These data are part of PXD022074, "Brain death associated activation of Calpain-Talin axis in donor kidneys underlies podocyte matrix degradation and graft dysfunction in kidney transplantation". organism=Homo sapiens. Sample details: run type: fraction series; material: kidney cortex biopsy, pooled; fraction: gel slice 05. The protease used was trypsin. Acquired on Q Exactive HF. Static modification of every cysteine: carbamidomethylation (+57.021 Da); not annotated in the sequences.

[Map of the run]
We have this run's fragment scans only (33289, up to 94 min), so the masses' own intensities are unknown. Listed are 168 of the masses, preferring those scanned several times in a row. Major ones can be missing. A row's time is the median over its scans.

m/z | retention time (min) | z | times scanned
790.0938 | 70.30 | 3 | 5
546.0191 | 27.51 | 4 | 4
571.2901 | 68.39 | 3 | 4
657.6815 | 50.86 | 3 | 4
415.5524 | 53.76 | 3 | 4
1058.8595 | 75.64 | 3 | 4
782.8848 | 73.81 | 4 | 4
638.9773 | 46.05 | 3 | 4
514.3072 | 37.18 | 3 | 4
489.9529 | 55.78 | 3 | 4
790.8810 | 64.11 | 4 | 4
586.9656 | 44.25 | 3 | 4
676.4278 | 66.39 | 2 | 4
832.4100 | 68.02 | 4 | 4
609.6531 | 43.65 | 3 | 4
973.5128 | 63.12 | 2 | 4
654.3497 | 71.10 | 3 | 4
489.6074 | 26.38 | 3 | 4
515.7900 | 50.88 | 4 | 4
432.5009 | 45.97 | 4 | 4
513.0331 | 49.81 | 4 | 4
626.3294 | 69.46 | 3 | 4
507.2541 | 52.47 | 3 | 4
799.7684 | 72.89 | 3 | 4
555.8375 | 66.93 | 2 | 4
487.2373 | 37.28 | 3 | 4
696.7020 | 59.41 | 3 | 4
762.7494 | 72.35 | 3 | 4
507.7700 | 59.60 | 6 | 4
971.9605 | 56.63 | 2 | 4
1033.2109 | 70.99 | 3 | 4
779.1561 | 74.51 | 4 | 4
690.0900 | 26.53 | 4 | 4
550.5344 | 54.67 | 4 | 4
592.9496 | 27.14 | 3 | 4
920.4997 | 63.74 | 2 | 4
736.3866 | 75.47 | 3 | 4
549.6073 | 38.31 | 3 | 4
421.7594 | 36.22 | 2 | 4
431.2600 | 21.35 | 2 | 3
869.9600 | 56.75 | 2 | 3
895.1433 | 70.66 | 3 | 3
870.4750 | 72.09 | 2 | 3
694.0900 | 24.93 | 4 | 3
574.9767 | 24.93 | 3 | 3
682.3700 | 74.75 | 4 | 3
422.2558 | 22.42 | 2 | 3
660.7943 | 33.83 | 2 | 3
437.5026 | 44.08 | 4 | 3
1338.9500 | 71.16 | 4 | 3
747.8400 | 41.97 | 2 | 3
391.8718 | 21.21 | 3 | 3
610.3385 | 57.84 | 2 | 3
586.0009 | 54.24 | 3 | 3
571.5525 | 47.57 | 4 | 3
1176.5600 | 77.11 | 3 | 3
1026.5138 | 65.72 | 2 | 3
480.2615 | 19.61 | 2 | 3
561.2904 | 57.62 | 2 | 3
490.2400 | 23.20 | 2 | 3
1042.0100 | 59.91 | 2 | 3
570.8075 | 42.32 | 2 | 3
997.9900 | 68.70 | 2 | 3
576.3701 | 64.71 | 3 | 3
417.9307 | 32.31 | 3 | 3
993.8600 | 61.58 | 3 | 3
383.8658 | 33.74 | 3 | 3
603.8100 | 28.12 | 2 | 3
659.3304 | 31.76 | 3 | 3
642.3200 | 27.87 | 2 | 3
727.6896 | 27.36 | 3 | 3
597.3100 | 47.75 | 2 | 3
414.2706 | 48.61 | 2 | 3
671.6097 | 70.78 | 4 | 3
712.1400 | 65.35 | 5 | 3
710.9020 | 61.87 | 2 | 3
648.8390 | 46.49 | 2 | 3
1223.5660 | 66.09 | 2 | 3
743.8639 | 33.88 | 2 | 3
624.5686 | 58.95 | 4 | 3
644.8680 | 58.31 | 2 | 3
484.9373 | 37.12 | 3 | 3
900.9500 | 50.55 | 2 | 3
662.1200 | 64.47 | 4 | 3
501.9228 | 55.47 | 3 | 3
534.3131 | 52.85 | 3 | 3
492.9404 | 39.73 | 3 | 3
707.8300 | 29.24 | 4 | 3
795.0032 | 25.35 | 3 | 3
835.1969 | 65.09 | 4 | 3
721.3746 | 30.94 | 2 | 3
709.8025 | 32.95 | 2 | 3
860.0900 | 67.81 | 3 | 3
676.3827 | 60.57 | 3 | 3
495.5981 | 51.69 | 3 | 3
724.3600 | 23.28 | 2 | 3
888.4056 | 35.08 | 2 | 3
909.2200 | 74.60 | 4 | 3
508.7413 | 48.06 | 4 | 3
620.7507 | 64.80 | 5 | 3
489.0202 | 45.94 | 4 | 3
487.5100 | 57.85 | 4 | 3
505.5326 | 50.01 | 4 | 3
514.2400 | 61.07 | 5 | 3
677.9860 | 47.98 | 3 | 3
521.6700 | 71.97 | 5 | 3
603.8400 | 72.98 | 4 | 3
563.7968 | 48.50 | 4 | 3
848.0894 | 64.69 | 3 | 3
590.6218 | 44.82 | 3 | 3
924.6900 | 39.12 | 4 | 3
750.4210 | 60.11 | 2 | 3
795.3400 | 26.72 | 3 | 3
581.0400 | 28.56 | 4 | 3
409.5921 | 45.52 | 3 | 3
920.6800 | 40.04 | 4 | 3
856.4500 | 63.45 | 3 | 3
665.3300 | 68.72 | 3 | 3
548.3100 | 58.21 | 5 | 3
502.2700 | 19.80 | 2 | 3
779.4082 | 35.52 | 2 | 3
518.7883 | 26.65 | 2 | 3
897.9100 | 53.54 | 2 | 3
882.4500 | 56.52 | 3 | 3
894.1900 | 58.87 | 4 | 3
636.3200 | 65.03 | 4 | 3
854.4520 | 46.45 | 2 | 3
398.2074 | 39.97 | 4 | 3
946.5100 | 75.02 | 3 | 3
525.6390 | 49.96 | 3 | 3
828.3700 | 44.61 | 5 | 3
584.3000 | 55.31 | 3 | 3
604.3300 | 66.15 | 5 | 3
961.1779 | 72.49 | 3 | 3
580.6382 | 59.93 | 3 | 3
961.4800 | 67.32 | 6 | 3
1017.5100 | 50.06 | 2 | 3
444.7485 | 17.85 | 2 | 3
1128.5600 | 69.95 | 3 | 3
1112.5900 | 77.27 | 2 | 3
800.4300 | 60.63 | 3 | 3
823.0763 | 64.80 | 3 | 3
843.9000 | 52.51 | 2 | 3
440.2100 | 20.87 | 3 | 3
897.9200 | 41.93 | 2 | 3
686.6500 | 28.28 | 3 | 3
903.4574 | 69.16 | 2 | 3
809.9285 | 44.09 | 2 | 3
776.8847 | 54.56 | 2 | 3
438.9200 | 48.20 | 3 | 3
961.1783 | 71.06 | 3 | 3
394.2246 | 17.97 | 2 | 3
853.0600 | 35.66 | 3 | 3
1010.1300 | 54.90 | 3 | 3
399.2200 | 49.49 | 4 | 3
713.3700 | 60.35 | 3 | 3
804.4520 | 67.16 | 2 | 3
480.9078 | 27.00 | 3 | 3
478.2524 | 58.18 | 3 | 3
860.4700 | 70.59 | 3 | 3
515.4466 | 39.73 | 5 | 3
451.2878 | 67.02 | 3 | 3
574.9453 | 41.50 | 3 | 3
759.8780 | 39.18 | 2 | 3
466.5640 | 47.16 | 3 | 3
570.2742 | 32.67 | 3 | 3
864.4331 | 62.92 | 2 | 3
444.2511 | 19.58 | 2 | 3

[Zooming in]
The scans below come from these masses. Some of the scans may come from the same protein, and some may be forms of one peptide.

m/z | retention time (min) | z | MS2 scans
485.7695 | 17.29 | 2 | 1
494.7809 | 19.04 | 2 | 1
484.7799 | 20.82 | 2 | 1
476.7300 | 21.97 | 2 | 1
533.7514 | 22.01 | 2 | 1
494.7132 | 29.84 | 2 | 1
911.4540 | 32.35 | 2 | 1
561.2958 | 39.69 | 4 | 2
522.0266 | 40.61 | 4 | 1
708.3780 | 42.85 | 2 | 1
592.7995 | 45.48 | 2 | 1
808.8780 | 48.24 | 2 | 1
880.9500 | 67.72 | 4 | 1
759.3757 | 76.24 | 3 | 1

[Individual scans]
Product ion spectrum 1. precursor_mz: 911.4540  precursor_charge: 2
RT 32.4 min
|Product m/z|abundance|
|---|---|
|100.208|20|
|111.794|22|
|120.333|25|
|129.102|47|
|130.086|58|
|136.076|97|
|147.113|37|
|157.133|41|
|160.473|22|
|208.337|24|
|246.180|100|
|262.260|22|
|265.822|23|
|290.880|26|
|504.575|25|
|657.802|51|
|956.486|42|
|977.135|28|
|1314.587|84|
Best match: no peptide assigned

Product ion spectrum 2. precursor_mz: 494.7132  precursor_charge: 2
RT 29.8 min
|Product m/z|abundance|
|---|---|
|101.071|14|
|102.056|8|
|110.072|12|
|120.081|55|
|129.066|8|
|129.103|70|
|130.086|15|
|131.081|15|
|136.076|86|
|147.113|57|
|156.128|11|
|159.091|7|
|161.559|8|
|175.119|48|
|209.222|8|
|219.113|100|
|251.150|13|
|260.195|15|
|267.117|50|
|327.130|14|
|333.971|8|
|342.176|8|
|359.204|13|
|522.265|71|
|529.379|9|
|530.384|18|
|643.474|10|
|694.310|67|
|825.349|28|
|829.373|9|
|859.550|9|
Best match: YMGDYPSR (0.99)
Protein: Unconventional myosin-VIIb (MYO7B, Q6PIF6)
Fragment matches: Imm-Y (136.076), y(1) (175.119), a(2) (267.117), y(3)-NH3 (342.176), y(3) (359.204), y(4) (522.265), y(6) (694.310), y(7) (825.349)

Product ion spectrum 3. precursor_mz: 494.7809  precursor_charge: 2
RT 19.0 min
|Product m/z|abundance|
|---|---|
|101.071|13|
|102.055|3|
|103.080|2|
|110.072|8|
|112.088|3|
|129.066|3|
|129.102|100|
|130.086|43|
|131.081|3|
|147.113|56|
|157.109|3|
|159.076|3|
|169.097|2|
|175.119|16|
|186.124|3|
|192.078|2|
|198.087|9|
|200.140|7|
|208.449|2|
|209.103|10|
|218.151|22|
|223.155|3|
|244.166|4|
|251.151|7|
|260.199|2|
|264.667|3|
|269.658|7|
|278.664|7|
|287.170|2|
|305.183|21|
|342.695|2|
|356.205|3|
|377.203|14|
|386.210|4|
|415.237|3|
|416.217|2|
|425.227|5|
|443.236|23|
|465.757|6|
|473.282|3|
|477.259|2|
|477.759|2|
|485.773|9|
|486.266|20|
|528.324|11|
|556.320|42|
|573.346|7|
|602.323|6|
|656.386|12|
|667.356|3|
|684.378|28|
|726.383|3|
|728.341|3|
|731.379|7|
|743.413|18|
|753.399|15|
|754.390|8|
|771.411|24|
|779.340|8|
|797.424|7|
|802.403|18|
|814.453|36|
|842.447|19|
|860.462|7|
Best match: RAQSLQSAK (0.99)
Protein: Periplakin (PPL, O60437)
Fragment matches: Imm-Q (101.071), Imm-R-NH3 (112.088), y(1)-H2O (129.102), y(1)-NH3 (130.086), int SA-CO (131.081), y(1) (147.113), int SA (159.076), y(2)-H2O (200.140), y(2) (218.151), b(5)-H2O^2 (269.658), b(5)^2 (278.664), y(3)-H2O (287.170), y(3) (305.183), b(6)^2 (342.695), b(3) (356.205), b(7)-H2O^2 (377.203), b(7)^2 (386.210), y(4)-NH3 (416.217), b(4)-H2O (425.227), b(4) (443.236), precursor-H2O^2 (485.773), precursor-NH3^2 (486.266), a(5) (528.324), b(5) (556.320), a(6) (656.386), b(6)-NH3 (667.356), b(6) (684.378), y(7)-H2O (743.413), b(7)-H2O (753.399), b(7)-NH3 (754.390), b(7) (771.411), y(8)-H2O (814.453), b(8) (842.447)

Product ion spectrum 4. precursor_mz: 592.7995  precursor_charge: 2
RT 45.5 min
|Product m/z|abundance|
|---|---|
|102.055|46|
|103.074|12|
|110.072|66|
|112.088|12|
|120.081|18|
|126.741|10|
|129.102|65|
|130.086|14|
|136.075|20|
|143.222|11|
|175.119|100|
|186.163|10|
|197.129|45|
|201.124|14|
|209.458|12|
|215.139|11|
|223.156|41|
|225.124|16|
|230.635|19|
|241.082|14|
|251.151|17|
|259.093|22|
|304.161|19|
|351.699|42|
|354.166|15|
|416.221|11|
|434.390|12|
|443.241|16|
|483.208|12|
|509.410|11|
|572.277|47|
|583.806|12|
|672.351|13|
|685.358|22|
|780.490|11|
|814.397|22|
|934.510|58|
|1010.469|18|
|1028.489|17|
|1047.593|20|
Best match: [Gln->pyro-Glu]-QLEELERER (0.99)
Protein: Periplakin (PPL, O60437)
Fragment matches: Imm-E (102.055), Imm-R-NH3 (112.088), y(1) (175.119), a(2) (197.129), b(2) (225.124), y(2) (304.161), y(5)^2 (351.699), b(3) (354.166), y(6)^2 (416.221), y(3)-NH3 (443.241), b(4) (483.208), y(4)-NH3 (572.277), y(5)-NH3 (685.358), y(6)-NH3 (814.397), b(8) (1010.469)

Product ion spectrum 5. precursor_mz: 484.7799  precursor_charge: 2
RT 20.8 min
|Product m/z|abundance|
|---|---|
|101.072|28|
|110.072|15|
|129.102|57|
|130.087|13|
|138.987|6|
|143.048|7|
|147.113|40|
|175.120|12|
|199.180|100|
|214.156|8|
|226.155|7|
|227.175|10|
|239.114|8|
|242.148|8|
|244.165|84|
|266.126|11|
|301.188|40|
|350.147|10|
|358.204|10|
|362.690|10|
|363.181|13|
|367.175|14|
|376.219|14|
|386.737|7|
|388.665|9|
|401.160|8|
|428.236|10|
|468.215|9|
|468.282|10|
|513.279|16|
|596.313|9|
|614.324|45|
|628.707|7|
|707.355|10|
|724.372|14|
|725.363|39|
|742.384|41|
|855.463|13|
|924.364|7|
Best match: LLQTHQTK (0.99)
Protein: ATP-sensitive inward rectifier potassium channel 10 (KCNJ10, P78508)
Fragment matches: Imm-Q (101.072), Imm-H (110.072), y(1)-H2O (129.102), y(1)-NH3 (130.087), y(1) (147.113), a(2) (199.180), int LQ-CO (214.156), b(2) (227.175), int TH (239.114), int LQ (242.148), int HQ (266.126), y(3)-H2O (358.204), y(6)-H2O^2 (362.690), y(6)-NH3^2 (363.181), int QTH (367.175), y(3) (376.219), y(7)^2 (428.236), y(4) (513.279), y(5)-H2O (596.313), y(5) (614.324), y(6)-H2O (724.372), y(6)-NH3 (725.363), y(6) (742.384), y(7) (855.463)

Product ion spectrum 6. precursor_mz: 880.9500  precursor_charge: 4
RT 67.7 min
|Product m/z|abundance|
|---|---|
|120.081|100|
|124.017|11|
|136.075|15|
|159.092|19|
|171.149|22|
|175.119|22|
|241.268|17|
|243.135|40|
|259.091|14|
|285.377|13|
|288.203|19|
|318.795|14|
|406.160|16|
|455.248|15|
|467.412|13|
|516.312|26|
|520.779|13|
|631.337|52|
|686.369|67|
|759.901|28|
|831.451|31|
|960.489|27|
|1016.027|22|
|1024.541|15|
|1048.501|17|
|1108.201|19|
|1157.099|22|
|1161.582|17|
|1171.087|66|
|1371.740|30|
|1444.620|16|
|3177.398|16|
Best match: VVQQEVVRYEEEPGLRAEASAFAESIDVELR selected as M+2 (0.90)
Protein: Periplakin (PPL, O60437)
Fragment matches: Imm-F (120.081), Imm-Y (136.075), a(2) (171.149), y(1) (175.119), int EL (243.135), int EE (259.091), y(2) (288.203), y(4) (516.312), y(5) (631.337), y(7) (831.451), y(8) (960.489), y(19)^2 (1016.027), y(10)-NH3 (1161.582), b(21)^2 (1171.087)

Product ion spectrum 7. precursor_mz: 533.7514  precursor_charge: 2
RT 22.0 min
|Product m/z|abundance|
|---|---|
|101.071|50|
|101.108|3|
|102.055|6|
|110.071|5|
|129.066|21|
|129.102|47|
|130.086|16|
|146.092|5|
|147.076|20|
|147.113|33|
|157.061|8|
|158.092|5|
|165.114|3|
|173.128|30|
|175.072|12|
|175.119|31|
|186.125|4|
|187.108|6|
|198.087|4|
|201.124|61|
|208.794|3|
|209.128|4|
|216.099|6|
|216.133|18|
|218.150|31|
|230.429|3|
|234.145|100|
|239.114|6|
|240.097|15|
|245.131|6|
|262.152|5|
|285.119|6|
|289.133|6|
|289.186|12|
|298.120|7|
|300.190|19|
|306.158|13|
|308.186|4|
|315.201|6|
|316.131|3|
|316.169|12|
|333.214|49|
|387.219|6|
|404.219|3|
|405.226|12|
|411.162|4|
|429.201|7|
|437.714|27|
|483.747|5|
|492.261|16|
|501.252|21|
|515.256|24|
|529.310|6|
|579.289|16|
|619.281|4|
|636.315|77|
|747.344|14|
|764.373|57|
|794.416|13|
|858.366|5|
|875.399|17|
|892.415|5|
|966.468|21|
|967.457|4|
Best match: SSQQGSSVMR (0.99)
Protein: Unconventional myosin-VIIb (MYO7B, Q6PIF6)
Fragment matches: Imm-Q (101.071), a(2) (147.076), b(2)-H2O (157.061), y(1)-NH3 (158.092), b(2) (175.072), y(1) (175.119), b(3)-H2O (285.119), y(2)-NH3 (289.133), y(2) (306.158), y(3)-H2O (387.219), y(3) (405.226), y(8)-H2O^2 (437.714), y(4) (492.261), y(5) (579.289), y(6)-NH3 (619.281), y(6) (636.315), y(7)-NH3 (747.344), y(7) (764.373), y(8)-NH3 (875.399)

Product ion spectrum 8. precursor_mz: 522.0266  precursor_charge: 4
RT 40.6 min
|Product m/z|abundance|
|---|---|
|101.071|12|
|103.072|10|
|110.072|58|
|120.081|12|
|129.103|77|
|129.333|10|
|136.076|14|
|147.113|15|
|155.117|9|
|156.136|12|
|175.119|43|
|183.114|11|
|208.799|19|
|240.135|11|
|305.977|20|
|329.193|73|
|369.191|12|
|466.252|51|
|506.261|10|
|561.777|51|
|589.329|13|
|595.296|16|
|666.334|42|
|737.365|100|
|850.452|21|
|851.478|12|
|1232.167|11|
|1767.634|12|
Best match: INKLHSEGDQLLAAEHPGR (0.90)
Protein: Periplakin (PPL, O60437)
Fragment matches: Imm-Q (101.071), Imm-H (110.072), y(1) (175.119), y(3) (329.193), y(7)^2 (369.191), y(4) (466.252), b(10)^2 (561.777), y(5) (595.296), y(6) (666.334), y(7) (737.365), y(8) (850.452)

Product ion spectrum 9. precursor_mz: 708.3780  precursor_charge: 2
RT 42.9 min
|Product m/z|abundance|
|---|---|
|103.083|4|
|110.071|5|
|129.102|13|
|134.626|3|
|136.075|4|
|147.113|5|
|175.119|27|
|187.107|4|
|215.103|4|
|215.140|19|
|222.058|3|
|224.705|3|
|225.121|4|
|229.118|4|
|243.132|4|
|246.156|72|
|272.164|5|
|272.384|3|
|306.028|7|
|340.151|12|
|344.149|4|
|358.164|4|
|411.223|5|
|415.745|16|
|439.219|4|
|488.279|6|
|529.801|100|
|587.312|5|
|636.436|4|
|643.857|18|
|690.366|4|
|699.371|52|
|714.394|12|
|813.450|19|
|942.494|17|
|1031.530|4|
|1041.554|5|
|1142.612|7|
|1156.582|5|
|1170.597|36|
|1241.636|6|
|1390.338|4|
Best match: ELDVEVSRLEAR (0.99)
Protein: Periplakin (PPL, O60437)
Fragment matches: y(1) (175.119), int VS (187.107), int DV (215.103), a(2) (215.140), b(2)-H2O (225.121), int LD (229.118), b(2) (243.132), y(2) (246.156), b(3)-H2O (340.151), b(3) (358.164), y(7)^2 (415.745), b(4)-H2O (439.219), y(4) (488.279), y(9)^2 (529.801), y(10)^2 (587.312), y(11)^2 (643.857), precursor-H2O^2 (699.371), y(6)-NH3 (714.394), y(7)-NH3 (813.450), y(8)-NH3 (942.494), b(9) (1041.554), y(10)-NH3 (1156.582), b(10) (1170.597), b(11) (1241.636)

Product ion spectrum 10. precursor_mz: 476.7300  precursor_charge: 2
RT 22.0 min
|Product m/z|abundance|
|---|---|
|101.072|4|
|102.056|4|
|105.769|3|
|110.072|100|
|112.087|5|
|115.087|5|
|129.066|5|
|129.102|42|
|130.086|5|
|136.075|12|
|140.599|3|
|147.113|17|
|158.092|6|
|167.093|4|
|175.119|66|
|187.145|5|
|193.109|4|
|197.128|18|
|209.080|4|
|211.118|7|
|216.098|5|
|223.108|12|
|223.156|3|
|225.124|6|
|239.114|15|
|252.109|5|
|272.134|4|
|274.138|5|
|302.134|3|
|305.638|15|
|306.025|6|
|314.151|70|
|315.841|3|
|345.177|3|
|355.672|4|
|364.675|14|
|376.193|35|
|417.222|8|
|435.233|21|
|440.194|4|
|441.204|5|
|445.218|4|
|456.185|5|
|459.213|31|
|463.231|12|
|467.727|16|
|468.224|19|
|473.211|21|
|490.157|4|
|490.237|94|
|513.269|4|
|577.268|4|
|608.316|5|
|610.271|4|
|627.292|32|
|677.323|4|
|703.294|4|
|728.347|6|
Best match: [Gln->pyro-Glu]-QLTHNSNR (0.90)
Protein: Unconventional myosin-VIIb (MYO7B, Q6PIF6)
Fragment matches: Imm-Q (101.072), Imm-H (110.072), Imm-R-NH3 (112.087), y(1)-NH3 (158.092), y(1) (175.119), a(2) (197.128), int TH-CO (211.118), b(2) (225.124), int TH (239.114), int HN (252.109), y(2)-NH3 (272.134), y(5)-NH3^2 (305.638), y(5)^2 (314.151), y(6)-H2O^2 (355.672), y(6)^2 (364.675), y(3) (376.193), a(4) (435.233), b(4)-H2O (445.218), b(4) (463.231), precursor-H2O^2 (467.727), precursor-NH3^2 (468.224), y(4)-NH3 (473.211), y(4) (490.237), b(5) (577.268), y(5)-NH3 (610.271), y(5) (627.292), y(6) (728.347)

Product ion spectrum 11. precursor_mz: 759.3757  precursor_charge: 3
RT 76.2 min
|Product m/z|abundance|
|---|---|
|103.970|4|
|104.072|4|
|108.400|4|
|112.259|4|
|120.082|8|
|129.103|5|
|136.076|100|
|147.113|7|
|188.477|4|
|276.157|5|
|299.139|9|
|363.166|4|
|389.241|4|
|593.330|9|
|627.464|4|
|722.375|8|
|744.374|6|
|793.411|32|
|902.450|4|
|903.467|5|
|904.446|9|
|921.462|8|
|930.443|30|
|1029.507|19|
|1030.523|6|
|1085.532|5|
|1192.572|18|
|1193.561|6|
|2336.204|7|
Best match: FGIAHFAGEVYYQAEGFLEK (0.99)
Protein: Unconventional myosin-VIIb (MYO7B, Q6PIF6)
Fragment matches: Imm-F (120.082), y(1)-H2O (129.103), Imm-Y (136.076), y(1) (147.113), y(2) (276.157), int YQA (363.166), y(3) (389.241), y(5) (593.330), y(6) (722.375), b(7) (744.374), y(7) (793.411), a(9) (902.450), y(8)-H2O (903.467), y(8)-NH3 (904.446), y(8) (921.462), b(9) (930.443), b(10) (1029.507), b(11) (1192.572)

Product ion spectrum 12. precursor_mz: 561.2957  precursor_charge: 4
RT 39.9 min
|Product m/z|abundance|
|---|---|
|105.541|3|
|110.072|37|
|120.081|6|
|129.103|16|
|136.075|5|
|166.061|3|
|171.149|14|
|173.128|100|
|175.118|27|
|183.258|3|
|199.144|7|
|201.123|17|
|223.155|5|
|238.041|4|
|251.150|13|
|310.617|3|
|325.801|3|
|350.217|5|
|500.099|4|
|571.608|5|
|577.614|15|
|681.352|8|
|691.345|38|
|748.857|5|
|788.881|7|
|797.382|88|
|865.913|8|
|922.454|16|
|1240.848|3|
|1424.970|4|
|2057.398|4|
Best match: SIVVIHPDTGRELSPEEAHR (0.90)
Protein: Periplakin (PPL, O60437)
Fragment matches: Imm-H (110.072), int VV-CO (171.149), a(2) (173.128), y(1) (175.118), int VV (199.144), b(2) (201.123), int IH-CO (223.155), int IH (251.150), int VIH (350.217), y(15)^3 (577.614), y(18)^3 (681.352), y(12)^2 (691.345), y(13)^2 (748.857), y(14)^2 (797.382), y(15)^2 (865.913), y(16)^2 (922.454)

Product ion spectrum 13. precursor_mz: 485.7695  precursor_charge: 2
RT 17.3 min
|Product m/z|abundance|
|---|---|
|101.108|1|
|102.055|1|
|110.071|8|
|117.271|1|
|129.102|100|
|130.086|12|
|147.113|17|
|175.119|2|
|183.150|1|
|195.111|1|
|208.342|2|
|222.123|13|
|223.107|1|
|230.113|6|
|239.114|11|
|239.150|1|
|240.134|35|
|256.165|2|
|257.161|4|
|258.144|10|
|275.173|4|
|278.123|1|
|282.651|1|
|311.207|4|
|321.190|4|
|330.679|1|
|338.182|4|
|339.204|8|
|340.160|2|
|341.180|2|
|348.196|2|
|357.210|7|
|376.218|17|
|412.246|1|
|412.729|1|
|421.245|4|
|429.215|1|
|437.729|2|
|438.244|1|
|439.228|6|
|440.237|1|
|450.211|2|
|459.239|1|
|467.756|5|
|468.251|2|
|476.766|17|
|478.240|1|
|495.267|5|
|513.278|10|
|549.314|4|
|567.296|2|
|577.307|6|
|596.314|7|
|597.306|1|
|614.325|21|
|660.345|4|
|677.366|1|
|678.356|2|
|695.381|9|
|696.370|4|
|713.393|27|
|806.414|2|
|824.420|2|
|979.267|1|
Best match: EKVTHTQK (0.99)
Protein: Periplakin (PPL, O60437)
Fragment matches: Imm-K (101.108), a(1) (102.055), Imm-H (110.071), y(1)-H2O (129.102), y(1)-NH3 (130.086), y(1) (147.113), int TQ (230.113), int TH (239.114), b(2)-H2O (240.134), y(2)-H2O (257.161), b(2) (258.144), y(2) (275.173), int VTH (338.182), b(3)-H2O (339.204), int THT (340.160), y(6)-H2O^2 (348.196), b(3) (357.210), y(3) (376.218), y(7)-H2O^2 (412.246), y(7)-NH3^2 (412.729), y(7)^2 (421.245), int VTHT (439.228), precursor-H2O^2 (476.766), y(4)-H2O (495.267), y(4) (513.278), b(5)-H2O (577.307), y(5)-H2O (596.314), y(5)-NH3 (597.306), y(5) (614.325), b(6)-H2O (678.356), y(6)-H2O (695.381), b(6) (696.370), y(6) (713.393), b(7)-H2O (806.414), b(7) (824.420)

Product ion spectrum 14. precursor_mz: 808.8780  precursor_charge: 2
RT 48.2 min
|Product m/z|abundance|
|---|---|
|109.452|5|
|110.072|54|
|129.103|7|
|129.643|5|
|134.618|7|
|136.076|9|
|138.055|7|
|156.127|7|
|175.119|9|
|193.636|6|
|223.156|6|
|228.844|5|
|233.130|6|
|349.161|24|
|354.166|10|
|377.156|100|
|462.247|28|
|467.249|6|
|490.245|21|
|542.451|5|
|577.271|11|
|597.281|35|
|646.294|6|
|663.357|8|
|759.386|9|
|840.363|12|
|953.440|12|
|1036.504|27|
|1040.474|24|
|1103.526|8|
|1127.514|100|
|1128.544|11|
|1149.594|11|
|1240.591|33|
Best match: [Gln->pyro-Glu]-QQHLSSLQDYMQR (0.99)
Protein: Periplakin (PPL, O60437)
Fragment matches: Imm-H (110.072), Imm-Y (136.076), y(1) (175.119), a(3) (349.161), b(3) (377.156), a(4) (462.247), b(4) (490.245), b(5) (577.271), y(4) (597.281), b(6)-H2O (646.294), b(7)-H2O (759.386), y(6) (840.363), y(7) (953.440), y(8) (1040.474), y(9) (1127.514), y(10) (1240.591)

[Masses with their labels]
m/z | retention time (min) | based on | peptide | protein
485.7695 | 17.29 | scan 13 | EKVTHTQK | PPL
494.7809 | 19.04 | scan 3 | RAQSLQSAK | PPL
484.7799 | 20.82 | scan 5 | LLQTHQTK | KCNJ10
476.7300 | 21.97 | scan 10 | [Gln->pyro-Glu]-QLTHNSNR | MYO7B
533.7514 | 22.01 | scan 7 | SSQQGSSVMR | MYO7B
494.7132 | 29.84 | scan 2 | YMGDYPSR | MYO7B
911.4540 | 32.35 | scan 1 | unknown | -
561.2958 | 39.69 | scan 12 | SIVVIHPDTGRELSPEEAHR | PPL
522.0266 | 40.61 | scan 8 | INKLHSEGDQLLAAEHPGR | PPL
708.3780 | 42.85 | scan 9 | ELDVEVSRLEAR | PPL
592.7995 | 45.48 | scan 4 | [Gln->pyro-Glu]-QLEELERER | PPL
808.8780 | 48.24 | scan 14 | [Gln->pyro-Glu]-QQHLSSLQDYMQR | PPL
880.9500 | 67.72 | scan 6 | VVQQEVVRYEEEPGLRAEASAFAESIDVELR selected as M+2 | PPL
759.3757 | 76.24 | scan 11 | FGIAHFAGEVYYQAEGFLEK | MYO7B

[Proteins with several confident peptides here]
- Scans 2, 7, 10 and 11: 4 peptides of Unconventional myosin-VIIb (MYO7B, Q6PIF6). These scans cover residues 549-568, 1033-1042, 1677-1684 and 1717-1724 of its 2116 residues.
- Scans 3, 4, 6, 8, 9, 12, 13 and 14: 8 peptides of Periplakin (PPL, O60437). These scans cover residues 209-221, 270-288, 721-729, 1350-1380, 1402-1410, 1439-1446, 1532-1543 and 1657-1676 of its 1756 residues.